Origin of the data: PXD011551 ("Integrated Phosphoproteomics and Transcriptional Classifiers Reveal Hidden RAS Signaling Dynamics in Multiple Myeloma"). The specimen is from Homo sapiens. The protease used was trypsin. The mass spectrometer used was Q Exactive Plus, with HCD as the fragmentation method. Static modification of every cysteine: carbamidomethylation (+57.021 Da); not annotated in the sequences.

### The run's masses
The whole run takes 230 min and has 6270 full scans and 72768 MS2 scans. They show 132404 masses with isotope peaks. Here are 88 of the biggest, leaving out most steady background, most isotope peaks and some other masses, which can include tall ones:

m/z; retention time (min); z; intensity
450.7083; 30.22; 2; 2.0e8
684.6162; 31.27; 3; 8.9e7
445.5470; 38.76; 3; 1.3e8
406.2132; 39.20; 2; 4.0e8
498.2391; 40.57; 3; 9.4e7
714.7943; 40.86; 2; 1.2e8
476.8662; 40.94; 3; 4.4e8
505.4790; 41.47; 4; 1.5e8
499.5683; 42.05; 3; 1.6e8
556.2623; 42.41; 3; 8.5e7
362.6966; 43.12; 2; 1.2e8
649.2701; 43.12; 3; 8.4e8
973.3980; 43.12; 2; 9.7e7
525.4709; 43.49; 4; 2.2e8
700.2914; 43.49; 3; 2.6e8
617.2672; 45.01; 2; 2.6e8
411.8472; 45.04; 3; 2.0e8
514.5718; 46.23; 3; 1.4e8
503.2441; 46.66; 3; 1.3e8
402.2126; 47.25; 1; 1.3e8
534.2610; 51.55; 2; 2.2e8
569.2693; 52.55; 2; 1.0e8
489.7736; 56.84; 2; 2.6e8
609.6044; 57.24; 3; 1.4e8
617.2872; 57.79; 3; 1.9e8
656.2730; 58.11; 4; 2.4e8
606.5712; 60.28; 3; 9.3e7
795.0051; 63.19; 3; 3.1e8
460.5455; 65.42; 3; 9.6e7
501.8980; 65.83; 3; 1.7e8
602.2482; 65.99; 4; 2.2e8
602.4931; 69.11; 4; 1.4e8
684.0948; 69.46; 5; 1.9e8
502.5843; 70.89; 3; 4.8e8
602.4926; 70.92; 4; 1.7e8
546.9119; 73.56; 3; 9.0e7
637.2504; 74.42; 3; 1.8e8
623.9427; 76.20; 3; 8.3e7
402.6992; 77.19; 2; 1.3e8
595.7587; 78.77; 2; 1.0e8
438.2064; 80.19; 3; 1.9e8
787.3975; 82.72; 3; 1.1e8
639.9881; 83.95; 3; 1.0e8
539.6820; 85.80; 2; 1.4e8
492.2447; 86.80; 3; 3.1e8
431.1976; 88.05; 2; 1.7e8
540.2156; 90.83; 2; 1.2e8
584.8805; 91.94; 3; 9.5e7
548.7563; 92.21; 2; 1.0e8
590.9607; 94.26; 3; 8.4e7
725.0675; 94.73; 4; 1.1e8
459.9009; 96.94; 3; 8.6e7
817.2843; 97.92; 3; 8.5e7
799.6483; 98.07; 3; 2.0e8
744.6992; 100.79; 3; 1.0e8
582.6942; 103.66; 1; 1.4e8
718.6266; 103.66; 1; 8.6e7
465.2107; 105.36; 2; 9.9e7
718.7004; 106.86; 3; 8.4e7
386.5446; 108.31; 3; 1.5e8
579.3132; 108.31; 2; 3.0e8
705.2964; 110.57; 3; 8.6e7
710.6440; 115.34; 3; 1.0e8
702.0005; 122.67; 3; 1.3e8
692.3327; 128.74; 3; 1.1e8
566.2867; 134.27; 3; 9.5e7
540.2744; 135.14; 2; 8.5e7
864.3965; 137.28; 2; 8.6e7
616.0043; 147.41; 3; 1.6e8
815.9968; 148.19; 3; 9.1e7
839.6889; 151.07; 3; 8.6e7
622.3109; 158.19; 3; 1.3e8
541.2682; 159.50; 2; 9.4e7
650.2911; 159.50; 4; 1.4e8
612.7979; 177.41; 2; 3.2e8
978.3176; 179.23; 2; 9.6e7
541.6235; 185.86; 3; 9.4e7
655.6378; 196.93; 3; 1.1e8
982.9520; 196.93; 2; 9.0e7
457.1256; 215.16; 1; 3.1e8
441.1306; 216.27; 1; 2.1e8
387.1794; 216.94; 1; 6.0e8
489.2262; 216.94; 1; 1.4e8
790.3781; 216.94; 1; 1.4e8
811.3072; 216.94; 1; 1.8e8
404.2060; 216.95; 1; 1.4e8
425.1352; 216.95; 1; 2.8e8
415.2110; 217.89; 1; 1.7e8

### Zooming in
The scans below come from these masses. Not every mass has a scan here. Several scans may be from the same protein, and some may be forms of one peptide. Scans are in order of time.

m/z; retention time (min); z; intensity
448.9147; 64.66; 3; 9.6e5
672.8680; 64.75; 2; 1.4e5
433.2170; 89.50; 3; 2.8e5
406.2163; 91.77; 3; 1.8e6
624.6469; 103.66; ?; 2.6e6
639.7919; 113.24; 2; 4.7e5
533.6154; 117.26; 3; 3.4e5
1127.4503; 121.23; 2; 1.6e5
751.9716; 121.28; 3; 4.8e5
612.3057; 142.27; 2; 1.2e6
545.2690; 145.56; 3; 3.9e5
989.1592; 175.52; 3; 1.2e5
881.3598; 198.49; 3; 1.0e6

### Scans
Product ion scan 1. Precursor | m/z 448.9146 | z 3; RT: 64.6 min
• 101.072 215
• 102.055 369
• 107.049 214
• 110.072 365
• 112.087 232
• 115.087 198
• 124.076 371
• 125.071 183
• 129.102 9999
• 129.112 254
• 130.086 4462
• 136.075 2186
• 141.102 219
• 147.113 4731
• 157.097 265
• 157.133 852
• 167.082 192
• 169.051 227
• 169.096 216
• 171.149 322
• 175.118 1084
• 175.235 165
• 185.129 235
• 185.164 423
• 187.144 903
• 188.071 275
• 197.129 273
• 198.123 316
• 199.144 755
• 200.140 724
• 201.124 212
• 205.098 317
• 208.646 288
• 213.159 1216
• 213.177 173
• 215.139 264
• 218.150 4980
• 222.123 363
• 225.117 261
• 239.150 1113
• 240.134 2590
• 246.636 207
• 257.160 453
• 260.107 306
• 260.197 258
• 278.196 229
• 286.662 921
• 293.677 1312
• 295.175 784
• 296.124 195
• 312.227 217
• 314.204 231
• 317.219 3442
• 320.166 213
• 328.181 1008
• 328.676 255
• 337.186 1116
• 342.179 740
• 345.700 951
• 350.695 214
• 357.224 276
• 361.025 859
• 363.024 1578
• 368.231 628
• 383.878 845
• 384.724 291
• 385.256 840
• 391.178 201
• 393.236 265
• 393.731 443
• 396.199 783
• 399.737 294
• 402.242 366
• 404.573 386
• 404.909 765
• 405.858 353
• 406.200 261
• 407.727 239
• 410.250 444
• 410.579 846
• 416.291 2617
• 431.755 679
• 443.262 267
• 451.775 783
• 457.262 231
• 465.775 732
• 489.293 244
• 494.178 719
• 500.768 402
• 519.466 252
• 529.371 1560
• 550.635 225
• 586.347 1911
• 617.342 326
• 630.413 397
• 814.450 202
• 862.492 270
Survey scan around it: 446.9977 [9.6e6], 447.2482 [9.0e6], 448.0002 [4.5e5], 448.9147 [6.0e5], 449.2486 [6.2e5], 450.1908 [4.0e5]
Leading candidate: KQKS[Phospho]YTLVVAK
Confidence: 0.90
Competing matches: KQKSYT[Phospho]LVVAK, probability 0.05
Localization is not certain.
Identified fragments (top candidate): y1 at 147.113; y2 at 218.150; y3 at 317.219; y4 at 416.291; y4 2+ at 208.646; y5 at 529.371; y6 at 630.413; b2 at 257.160; b3 at 385.256; y1-H2O at 129.102; y1-NH3 at 130.086; y2-H2O at 200.140; y2-NH3 at 201.124; y8-H3PO4 2+ at 431.755; b2-H2O at 239.150; b2-NH3 at 240.134; b3-NH3 at 368.231; b5-H3PO4 at 617.342; b8-H3PO4 2+ at 465.775; int(VV-CO) at 171.149; int(LV-CO) at 185.164; int(TL-CO) at 187.144; int(TL-H2O) at 197.129; int(VV) at 199.144; int(LV) at 213.159; int(TL) at 215.139; int(LVV) at 312.227; imm Q at 101.072; imm Y at 136.075

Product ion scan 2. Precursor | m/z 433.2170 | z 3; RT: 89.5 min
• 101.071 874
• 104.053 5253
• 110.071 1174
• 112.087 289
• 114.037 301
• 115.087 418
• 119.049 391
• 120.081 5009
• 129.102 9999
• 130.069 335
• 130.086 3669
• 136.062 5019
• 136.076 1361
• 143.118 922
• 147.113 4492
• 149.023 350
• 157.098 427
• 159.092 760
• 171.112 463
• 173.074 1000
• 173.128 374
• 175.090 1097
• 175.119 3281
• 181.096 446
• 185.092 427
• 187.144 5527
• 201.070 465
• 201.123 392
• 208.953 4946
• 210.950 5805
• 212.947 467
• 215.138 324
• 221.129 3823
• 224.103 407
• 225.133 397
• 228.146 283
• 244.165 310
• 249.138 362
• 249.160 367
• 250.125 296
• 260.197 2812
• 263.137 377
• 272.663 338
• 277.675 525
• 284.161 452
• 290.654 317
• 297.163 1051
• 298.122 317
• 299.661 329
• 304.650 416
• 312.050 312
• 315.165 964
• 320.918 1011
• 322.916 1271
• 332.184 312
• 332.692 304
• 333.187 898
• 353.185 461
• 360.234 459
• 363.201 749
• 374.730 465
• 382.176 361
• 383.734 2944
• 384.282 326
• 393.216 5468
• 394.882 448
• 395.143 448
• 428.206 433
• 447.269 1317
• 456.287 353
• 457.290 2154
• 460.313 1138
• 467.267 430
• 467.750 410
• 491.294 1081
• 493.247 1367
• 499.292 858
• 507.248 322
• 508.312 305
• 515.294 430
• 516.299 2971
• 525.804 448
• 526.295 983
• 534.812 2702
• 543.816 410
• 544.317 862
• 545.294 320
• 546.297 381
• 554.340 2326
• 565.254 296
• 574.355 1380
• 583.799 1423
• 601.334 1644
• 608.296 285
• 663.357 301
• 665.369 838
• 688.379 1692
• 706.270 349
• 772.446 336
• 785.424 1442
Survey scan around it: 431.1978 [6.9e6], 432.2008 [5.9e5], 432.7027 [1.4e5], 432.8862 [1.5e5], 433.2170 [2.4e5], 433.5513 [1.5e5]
Leading candidate: MARS[Phospho]PTNSLLK
Confidence: 0.95
Identified fragments: y1 at 147.113; y2 at 260.197; y3 2+ at 187.144; y4 at 460.313; y5 at 574.355; y7 at 772.446; y10 2+ at 583.799; y1-H2O at 129.102; y1-NH3 at 130.086; y9-H3PO4 2+ at 499.292; y10-H3PO4 2+ at 534.812; b4-H3PO4 at 428.206; b5-H3PO4 2+ at 263.137; b6-H2O at 706.270; a2 at 175.090; int(NSL) at 315.165; int(ARS[Phospho]) at 395.143; imm M at 104.053; imm R-NH3 at 112.087

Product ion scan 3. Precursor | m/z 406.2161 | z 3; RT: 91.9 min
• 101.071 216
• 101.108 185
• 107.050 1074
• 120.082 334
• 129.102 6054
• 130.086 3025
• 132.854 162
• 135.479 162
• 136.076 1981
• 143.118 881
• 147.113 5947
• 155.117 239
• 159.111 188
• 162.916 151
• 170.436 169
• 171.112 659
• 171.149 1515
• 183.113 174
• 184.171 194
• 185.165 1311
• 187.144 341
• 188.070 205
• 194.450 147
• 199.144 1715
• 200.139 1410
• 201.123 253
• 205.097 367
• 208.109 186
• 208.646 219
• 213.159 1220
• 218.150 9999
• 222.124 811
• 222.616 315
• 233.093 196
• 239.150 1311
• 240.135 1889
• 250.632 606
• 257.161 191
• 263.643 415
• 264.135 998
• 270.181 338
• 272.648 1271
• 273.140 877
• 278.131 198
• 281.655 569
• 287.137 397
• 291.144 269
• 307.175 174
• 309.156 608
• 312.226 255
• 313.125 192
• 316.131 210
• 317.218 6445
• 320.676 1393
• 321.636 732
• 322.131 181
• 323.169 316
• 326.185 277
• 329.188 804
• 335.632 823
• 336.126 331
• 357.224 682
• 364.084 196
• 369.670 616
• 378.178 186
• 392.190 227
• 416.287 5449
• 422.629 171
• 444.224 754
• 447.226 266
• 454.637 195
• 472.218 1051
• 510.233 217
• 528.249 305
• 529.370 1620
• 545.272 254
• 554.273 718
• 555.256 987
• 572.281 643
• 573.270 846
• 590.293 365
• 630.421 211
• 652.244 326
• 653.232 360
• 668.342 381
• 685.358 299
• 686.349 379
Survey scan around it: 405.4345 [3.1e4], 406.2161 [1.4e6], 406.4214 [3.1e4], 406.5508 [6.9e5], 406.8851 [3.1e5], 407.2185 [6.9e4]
Relative to scan 1, this peptide measures about 128.10 Da lighter. Recurring here: scan 1's y1, y2, y3, y4, y4 2+, y5 and y6. Shifted by that mass: that scan's b3 to 257.161 (b2 here).
Leading candidate: QKS[Phospho]YTLVVAK
Confidence: 0.80
Competing matches: QKSY[Phospho]TLVVAK, probability 0.10; QKSYT[Phospho]LVVAK, probability 0.05
Localization is not certain.
Identified fragments (top candidate): y1 at 147.113; y2 at 218.150; y3 at 317.218; y3 2+ at 159.111; y4 at 416.287; y4 2+ at 208.646; y5 at 529.370; y6 at 630.421; b2 at 257.161; y1-H2O at 129.102; y1-NH3 at 130.086; y2-H2O at 200.139; y2-NH3 at 201.123; b2-H2O at 239.150; b2-NH3 at 240.135; b3-H3PO4 at 326.185; b5-H3PO4 at 590.293; b5-H2O 2+ at 335.632; b5-NH3 2+ at 336.126; a1 at 101.071; int(VA-CO) at 143.118; int(VA) at 171.112; int(VV-CO) at 171.149; int(LV-CO) at 185.165; int(VV) at 199.144; int(LV) at 213.159; int(VVA) at 270.181; int(LVV) at 312.226; imm K at 101.108; imm Y at 136.076

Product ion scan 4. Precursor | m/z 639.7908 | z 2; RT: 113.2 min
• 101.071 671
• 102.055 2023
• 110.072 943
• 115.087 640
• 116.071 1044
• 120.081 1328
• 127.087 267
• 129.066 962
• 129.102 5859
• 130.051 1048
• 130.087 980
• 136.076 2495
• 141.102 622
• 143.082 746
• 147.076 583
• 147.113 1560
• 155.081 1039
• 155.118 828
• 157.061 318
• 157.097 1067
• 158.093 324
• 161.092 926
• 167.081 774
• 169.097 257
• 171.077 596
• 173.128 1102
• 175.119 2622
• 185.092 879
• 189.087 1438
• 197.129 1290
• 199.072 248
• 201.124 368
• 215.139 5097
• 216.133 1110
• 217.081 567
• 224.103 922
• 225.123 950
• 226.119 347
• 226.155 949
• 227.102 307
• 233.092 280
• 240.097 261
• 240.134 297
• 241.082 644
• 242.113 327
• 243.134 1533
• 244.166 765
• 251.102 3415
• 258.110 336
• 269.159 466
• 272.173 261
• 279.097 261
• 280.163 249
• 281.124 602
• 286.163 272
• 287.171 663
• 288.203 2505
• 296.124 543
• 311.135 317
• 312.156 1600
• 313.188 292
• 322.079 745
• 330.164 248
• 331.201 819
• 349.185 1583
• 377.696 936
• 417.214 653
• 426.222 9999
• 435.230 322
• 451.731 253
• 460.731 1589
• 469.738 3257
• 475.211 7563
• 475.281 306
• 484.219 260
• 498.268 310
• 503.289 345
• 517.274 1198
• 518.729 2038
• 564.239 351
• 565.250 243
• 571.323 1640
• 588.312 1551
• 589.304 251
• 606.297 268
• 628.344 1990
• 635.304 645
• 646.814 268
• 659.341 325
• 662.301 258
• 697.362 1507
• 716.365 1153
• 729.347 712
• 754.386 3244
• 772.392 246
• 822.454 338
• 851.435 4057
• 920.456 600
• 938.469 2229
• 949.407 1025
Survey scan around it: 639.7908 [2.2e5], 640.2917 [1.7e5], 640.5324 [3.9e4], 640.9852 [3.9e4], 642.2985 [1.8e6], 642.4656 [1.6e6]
Leading candidate: EISPGS[Phospho]GPGEIR
Confidence: 0.99
Identified fragments: y1 at 175.119; y2 at 288.203; y5 at 571.323; y6 at 628.344; y9 at 949.407; y9 2+ at 475.211; y10 2+ at 518.729; b2 at 243.134; b3 at 330.164; y1-NH3 at 158.093; y7-H3PO4 at 697.362; y7-H3PO4 2+ at 349.185; y8-H3PO4 at 754.386; y8-H3PO4 2+ at 377.696; y9-H3PO4 at 851.435; y9-H3PO4 2+ at 426.222; y10-H3PO4 at 938.469; y10-H3PO4 2+ at 469.738; b2-H2O at 225.123; b3-H2O at 312.156; a1 at 102.055; a2 at 215.139; int(PG-CO) at 127.087; int(PG) at 155.081; int(SP-CO) at 157.097; int(SP-H2O) at 167.081; int(IS-CO) at 173.128; int(SP) at 185.092; int(IS) at 201.124; int(SPG-H2O) at 224.103; int(SPG) at 242.113; int(PGS[Phospho]) at 322.079

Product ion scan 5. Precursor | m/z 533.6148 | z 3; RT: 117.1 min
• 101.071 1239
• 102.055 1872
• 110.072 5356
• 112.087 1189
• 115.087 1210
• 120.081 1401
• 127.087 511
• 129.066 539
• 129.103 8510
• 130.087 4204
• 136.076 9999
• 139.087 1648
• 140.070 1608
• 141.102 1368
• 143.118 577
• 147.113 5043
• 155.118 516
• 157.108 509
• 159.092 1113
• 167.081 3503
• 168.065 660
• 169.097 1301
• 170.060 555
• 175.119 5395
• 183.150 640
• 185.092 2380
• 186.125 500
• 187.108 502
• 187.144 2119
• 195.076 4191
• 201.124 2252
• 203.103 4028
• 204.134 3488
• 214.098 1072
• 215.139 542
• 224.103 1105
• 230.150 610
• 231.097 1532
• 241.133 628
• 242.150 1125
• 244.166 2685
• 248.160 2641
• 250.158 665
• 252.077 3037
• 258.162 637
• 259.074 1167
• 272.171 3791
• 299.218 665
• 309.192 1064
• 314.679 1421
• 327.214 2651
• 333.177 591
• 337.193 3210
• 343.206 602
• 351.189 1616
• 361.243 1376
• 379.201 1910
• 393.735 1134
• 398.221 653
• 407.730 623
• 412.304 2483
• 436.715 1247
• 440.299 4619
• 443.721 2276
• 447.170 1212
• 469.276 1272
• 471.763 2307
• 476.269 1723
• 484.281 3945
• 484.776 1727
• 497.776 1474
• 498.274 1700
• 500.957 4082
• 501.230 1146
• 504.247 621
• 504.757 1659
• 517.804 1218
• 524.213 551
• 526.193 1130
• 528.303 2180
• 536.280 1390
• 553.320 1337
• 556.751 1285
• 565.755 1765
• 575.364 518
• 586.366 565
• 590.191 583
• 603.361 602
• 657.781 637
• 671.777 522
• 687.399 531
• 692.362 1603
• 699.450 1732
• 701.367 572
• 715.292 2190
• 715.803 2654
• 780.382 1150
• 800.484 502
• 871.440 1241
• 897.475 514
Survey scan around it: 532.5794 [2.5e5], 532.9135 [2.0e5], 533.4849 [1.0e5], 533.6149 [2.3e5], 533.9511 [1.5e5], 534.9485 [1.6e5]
Leading candidate: S[Phospho]PTKAPHLQLIEGK
Confidence: 0.65
Competing matches: SPT[Phospho]KAPHLQLIEGK, probability 0.30
Localization is not certain.
Identified fragments (top candidate): y1 at 147.113; y2 at 204.134; y3 at 333.177; y6 at 687.399; y7 at 800.484; y8 2+ at 469.276; y9 2+ at 517.804; y10 2+ at 553.320; y1-H2O at 129.103; y1-NH3 at 130.087; y2-H2O at 186.125; y2-NH3 at 187.108; b2-H3PO4 at 167.081; b7-H3PO4 at 701.367; b7-H3PO4 2+ at 351.189; b8-H3PO4 2+ at 407.730; b9-H3PO4 2+ at 471.763; b10-H3PO4 2+ at 528.303; precursor-H3PO4 3+ at 500.957; imm Q at 101.071; imm E at 102.055; imm H at 110.072

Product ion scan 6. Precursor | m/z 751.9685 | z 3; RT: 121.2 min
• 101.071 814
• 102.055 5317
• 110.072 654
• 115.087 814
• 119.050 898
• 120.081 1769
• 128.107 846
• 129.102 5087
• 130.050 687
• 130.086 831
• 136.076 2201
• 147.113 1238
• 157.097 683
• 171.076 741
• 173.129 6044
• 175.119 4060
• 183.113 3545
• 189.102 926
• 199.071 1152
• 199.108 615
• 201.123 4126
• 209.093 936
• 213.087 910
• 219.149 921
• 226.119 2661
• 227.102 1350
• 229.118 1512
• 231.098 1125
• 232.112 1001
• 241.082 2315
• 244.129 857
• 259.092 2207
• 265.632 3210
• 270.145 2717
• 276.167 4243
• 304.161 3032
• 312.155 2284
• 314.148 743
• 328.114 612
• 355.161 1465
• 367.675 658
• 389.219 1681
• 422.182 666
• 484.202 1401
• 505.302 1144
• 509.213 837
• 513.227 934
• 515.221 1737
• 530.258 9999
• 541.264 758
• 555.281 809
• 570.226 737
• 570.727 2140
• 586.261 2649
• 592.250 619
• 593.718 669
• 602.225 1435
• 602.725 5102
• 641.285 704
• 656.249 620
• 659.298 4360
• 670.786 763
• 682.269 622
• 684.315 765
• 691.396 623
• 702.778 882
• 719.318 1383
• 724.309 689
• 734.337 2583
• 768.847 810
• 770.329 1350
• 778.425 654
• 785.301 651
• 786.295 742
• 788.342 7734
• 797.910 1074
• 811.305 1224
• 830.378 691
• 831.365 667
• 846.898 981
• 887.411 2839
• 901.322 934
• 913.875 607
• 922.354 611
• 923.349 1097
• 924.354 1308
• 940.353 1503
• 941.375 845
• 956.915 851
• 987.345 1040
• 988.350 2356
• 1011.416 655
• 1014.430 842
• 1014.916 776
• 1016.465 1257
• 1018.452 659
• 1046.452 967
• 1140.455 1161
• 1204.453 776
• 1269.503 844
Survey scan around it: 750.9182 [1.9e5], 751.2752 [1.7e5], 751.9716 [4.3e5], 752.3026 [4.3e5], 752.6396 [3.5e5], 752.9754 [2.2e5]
Leading candidate: VTEPQEES[Phospho]EEEVEEPEER
Confidence: 0.99
Identified fragments: y1 at 175.119; y2 at 304.161; y4 at 530.258; y4 2+ at 265.632; y5 at 659.298; y6 at 788.342; y7 at 887.411; b2 at 201.123; b5 at 555.281; b6 at 684.315; y4-NH3 at 513.227; y5-H2O at 641.285; y6-H2O at 770.329; y15-H3PO4 2+ at 913.875; b2-H2O at 183.113; b3-H2O at 312.155; b11-H3PO4 at 1269.503; a2 at 173.129; int(EPQ) at 355.161; int(EPQE) at 484.202; imm Q at 101.071; imm E at 102.055

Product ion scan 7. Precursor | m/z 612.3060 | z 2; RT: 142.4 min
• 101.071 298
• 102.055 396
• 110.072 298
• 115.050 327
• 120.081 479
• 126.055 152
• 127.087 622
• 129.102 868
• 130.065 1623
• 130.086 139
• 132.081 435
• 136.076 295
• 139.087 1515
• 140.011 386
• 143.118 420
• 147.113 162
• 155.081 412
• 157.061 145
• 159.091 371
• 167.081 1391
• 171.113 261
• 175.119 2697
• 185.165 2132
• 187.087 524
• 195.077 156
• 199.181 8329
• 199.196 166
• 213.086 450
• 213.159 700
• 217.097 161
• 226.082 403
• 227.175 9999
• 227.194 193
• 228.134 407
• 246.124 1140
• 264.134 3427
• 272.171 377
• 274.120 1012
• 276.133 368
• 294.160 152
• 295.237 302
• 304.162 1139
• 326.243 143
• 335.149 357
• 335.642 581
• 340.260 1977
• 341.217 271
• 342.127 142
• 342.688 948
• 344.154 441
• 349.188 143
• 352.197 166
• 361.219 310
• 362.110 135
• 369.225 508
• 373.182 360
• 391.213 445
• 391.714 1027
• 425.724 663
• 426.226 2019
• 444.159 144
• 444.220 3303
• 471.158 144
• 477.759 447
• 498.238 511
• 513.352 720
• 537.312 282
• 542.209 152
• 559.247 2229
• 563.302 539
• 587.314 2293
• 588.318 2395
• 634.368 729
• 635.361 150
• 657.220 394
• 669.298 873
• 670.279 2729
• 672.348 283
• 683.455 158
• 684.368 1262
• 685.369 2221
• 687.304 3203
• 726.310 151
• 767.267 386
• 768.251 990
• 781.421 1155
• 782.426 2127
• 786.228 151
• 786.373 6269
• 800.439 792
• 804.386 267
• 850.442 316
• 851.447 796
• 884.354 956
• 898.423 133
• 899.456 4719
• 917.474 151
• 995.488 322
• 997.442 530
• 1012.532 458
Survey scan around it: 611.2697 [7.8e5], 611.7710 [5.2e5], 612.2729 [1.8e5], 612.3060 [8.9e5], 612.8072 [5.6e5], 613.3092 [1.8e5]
Leading candidate: LLIVQDAS[Phospho]ER
Confidence: 0.99
Identified fragments: y1 at 175.119; y2 at 304.162; y3 at 471.158; y5 at 657.220; y7 at 884.354; y8 at 997.442; b2 at 227.175; b3 at 340.260; y3-H3PO4 at 373.182; y4-H3PO4 at 444.220; y5-H3PO4 at 559.247; y6-H3PO4 at 687.304; y6-H2O at 767.267; y6-NH3 at 768.251; y6-H3PO4 2+ at 344.154; y7-H3PO4 at 786.373; y8-H3PO4 at 899.456; y9-H3PO4 at 1012.532; a2 at 199.181; int(IV-CO) at 185.165; int(IV) at 213.159; int(VQ) at 228.134; int(LIV) at 326.243; int(IVQ) at 341.217; imm Q at 101.071; imm E at 102.055

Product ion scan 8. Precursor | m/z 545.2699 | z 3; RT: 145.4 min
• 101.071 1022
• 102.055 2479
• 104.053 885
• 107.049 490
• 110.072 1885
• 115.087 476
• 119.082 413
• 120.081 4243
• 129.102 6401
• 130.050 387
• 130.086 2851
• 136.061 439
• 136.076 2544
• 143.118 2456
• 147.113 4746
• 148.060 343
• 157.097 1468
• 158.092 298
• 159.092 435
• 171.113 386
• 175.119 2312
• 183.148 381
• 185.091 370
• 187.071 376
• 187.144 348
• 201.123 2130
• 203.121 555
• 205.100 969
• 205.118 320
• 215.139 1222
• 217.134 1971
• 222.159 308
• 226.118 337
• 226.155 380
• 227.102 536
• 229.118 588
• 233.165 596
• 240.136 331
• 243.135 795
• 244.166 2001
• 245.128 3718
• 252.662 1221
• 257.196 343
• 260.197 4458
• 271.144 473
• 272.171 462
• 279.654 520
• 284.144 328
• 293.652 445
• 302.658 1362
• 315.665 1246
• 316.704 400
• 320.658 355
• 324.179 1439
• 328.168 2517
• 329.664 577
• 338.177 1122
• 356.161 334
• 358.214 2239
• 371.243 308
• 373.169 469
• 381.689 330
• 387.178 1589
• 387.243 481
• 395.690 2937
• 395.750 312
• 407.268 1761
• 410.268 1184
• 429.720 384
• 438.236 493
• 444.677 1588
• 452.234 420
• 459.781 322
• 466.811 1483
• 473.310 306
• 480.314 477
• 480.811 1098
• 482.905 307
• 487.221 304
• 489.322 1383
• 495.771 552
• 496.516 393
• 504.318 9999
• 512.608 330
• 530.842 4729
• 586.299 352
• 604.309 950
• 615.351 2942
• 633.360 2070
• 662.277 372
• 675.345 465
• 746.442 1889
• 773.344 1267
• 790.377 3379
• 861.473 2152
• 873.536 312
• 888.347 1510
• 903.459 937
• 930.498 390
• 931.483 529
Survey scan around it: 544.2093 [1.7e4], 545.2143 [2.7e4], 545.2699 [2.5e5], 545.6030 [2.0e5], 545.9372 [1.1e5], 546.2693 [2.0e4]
Leading candidate: KKYS[Phospho]DADIEPFLK
Confidence: 0.99
Identified fragments: y1 at 147.113; y2 at 260.197; y3 at 407.268; y4 at 504.318; y4 2+ at 252.662; y5 at 633.360; y6 at 746.442; y7 at 861.473; b2 at 257.196; b2 2+ at 129.102; b7 at 888.347; b7 2+ at 444.677; y1-NH3 at 130.086; y5-H2O at 615.351; b5-H3PO4 at 604.309; b5-H3PO4 2+ at 302.658; b6-H3PO4 at 675.345; b6-H3PO4 2+ at 338.177; b7-H3PO4 at 790.377; b7-H3PO4 2+ at 395.690; b8-H3PO4 at 903.459; b8-H3PO4 2+ at 452.234; precursor-H3PO4 3+ at 512.608; int(DA) at 187.071; int(DI-CO) at 201.123; int(IE-CO) at 215.139; int(PF-CO) at 217.134; int(EP) at 227.102; int(DI) at 229.118; int(IE) at 243.135; int(PF) at 245.128; int(PFL) at 358.214; imm E at 102.055; imm F at 120.081; imm Y at 136.076

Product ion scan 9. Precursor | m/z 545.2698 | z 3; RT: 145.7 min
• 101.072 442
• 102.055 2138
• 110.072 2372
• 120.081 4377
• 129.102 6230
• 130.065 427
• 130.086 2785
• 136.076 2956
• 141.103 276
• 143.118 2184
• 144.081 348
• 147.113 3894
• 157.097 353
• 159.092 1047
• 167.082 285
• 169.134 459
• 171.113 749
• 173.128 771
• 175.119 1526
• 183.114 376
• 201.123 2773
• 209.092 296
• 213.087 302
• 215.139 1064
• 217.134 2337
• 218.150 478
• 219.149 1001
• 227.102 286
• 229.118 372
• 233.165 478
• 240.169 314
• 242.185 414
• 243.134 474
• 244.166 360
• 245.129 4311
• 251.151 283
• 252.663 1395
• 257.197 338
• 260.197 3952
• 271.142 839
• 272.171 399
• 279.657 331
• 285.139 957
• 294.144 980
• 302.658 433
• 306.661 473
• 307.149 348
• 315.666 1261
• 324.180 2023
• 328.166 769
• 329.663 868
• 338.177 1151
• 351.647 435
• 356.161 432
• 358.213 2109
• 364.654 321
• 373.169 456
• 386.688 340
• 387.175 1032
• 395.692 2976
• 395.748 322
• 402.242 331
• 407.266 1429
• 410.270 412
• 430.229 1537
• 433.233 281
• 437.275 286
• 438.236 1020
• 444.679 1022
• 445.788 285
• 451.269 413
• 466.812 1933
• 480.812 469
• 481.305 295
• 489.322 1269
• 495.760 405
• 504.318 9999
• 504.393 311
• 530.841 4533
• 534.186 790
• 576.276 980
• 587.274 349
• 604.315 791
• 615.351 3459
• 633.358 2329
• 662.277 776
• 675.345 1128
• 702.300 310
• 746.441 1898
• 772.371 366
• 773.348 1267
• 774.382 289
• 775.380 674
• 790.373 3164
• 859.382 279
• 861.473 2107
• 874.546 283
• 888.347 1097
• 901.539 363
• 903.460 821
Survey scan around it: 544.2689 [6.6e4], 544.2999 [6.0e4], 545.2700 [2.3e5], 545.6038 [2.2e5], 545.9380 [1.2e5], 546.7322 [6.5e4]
Same precursor as scan 8 and at about the same time. Recurring here: that scan's y1, y2, y3, y4, y4 2+, y5, y6 and y7.
Leading candidate: KKYS[Phospho]DADIEPFLK
Confidence: 0.99
Identified fragments: y1 at 147.113; y2 at 260.197; y3 at 407.266; y4 at 504.318; y4 2+ at 252.663; y5 at 633.358; y6 at 746.441; y7 at 861.473; b2 at 257.197; b2 2+ at 129.102; b5 2+ at 351.647; b7 at 888.347; b7 2+ at 444.679; y1-NH3 at 130.086; y2-H2O at 242.185; y5-H2O at 615.351; b2-NH3 at 240.169; b5-H3PO4 at 604.315; b5-H3PO4 2+ at 302.658; b6-H3PO4 at 675.345; b6-H3PO4 2+ at 338.177; b7-H3PO4 at 790.373; b7-H3PO4 2+ at 395.692; b8-H3PO4 at 903.460; int(DI-CO) at 201.123; int(EP-H2O) at 209.092; int(IE-CO) at 215.139; int(PF-CO) at 217.134; int(EP) at 227.102; int(DI) at 229.118; int(IE) at 243.134; int(PF) at 245.129; int(PFL) at 358.213; imm E at 102.055; imm F at 120.081; imm Y at 136.076

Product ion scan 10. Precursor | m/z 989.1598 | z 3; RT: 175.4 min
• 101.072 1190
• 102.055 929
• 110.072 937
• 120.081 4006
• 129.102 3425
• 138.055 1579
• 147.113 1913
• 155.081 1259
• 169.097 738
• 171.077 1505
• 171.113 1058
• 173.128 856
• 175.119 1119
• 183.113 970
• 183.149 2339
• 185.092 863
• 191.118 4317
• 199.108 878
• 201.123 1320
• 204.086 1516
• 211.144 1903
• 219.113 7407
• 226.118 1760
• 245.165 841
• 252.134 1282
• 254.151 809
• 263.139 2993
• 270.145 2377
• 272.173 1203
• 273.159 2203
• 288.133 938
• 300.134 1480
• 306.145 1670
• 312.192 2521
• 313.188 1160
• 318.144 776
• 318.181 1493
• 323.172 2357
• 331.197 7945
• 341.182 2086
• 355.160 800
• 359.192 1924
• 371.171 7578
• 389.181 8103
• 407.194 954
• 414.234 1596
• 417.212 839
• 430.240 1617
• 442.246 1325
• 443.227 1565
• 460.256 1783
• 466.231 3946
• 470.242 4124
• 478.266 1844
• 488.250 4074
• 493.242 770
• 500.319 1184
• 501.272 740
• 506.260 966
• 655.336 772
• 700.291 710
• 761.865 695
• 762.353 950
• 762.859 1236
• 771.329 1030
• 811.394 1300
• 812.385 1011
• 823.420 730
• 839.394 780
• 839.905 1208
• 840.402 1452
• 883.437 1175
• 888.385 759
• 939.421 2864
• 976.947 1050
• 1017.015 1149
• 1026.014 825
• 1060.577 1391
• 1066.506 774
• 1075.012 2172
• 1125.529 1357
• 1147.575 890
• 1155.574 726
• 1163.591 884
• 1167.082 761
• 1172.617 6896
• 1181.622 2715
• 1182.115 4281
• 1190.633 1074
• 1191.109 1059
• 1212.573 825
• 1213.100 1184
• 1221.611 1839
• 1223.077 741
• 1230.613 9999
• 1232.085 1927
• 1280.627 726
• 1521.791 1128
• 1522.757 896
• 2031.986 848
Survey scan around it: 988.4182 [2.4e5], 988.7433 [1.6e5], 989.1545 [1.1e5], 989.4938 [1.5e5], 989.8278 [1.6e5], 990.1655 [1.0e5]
Leading candidate: AFSTVPLTPVPRPSDSVSSTPAATST[Phospho]PSK
Confidence: 0.90
Competing matches: AFSTVPLTPVPRPSDSVSSTPAATS[Phospho]TPSK, probability 0.05
Localization is not certain.
Identified fragments (top candidate): y1 at 147.113; y3 at 331.197; y6 at 700.291; y7 at 771.329; y9 at 939.421; y19 2+ at 976.947; y21 2+ at 1075.012; y22 2+ at 1125.529; y24 2+ at 1230.613; b2 at 219.113; b3 at 306.145; b4 at 407.194; b5 at 506.260; y1-H2O at 129.102; y3-H2O at 313.188; y4-H3PO4 at 414.234; y5-H3PO4 at 501.272; y21-H3PO4 2+ at 1026.014; y21-NH3 2+ at 1066.506; y24-H3PO4 2+ at 1181.622; y24-H2O 2+ at 1221.611; b3-H2O at 288.133; b4-H2O at 389.181; b5-H2O at 488.250; a2 at 191.118; a5 at 478.266; int(TPA-H2O) at 252.134; int(TPA) at 270.145; int(PLT) at 312.192; int(TPAA) at 341.182; imm F at 120.081; y24-H3PO4 2+ iso1 at 1182.115

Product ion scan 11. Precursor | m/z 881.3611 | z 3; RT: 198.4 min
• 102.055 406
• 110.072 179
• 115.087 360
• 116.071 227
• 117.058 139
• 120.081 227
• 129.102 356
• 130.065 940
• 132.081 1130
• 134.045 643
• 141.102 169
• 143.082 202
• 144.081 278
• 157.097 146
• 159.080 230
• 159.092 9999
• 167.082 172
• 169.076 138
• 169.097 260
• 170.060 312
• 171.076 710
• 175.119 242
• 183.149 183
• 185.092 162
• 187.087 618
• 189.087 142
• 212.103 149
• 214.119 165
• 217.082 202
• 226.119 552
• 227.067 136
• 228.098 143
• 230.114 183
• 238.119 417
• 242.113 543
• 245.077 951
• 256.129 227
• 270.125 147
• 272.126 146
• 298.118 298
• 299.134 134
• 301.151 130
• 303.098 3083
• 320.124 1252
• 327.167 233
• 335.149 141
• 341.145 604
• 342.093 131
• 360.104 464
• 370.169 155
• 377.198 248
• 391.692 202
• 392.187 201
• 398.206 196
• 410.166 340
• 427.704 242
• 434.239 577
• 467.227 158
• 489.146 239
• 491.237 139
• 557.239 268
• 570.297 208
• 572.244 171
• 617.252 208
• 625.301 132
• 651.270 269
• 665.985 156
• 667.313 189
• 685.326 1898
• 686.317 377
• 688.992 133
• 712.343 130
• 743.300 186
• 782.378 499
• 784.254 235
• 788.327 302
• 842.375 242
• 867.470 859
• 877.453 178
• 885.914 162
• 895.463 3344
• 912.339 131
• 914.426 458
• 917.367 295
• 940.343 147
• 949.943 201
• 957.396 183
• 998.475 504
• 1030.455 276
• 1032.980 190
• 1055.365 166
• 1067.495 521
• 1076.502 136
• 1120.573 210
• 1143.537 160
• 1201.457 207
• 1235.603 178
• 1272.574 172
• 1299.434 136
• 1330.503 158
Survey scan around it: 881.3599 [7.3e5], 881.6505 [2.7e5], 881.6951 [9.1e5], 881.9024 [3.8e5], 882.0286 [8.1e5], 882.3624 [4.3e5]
Leading candidate: LGNREDPLPQDS[Phospho]FEGVDEDEWD
Confidence: 0.90
Identified fragments: y1 at 134.045; y2 at 320.124; b5 at 570.297; b6 at 685.326; b7 at 782.378; b7 2+ at 391.692; b8 at 895.463; b10 at 1120.573; b11 at 1235.603; b6-H2O at 667.313; b8-H2O at 877.453; a8 at 867.470; int(GV-CO) at 129.102; int(GV) at 157.097; int(ED-CO) at 217.082; int(PQ) at 226.119; int(ED-H2O) at 227.067; int(ED) at 245.077; int(GVD) at 272.126; int(PQD) at 341.145; int(DED-H2O) at 342.093; int(DED) at 360.104; int(DEDE) at 489.146; int(PQDS[Phospho]FE) at 784.254; imm E at 102.055; imm F at 120.081; imm W at 159.092

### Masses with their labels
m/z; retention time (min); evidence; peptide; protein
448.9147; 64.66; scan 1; KQKS[Phospho]YTLVVAK (site uncertain); EPB41L2
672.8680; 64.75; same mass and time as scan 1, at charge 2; KQKS[Phospho]YTLVVAK (site uncertain); EPB41L2
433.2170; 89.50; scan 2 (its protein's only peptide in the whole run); MARS[Phospho]PTNSLLK; TOB2 (rests on one peptide)
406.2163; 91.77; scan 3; QKS[Phospho]YTLVVAK (site uncertain); EPB41L2
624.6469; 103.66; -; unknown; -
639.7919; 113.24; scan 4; EISPGS[Phospho]GPGEIR; EPB41L2
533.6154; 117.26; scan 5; S[Phospho]PTKAPHLQLIEGK (site uncertain); EPB41L2
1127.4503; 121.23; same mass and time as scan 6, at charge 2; VTEPQEES[Phospho]EEEVEEPEER; G3BP1
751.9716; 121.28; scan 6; VTEPQEES[Phospho]EEEVEEPEER; G3BP1
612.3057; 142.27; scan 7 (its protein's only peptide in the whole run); LLIVQDAS[Phospho]ER; STARD3NL (rests on one peptide)
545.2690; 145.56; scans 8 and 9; KKYS[Phospho]DADIEPFLK; CKAP5
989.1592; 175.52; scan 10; AFSTVPLTPVPRPSDSVSSTPAATST[Phospho]PSK (site uncertain); CIZ1
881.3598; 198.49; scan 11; LGNREDPLPQDS[Phospho]FEGVDEDEWD; CORO7

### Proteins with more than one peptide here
- Scans 1, 3, 4 and 5: 4 peptides of Band 4.1-like protein 2 (EPB41L2, O43491). These scans cover residues 84-94, 598-611 and 713-724 of its 1005 residues.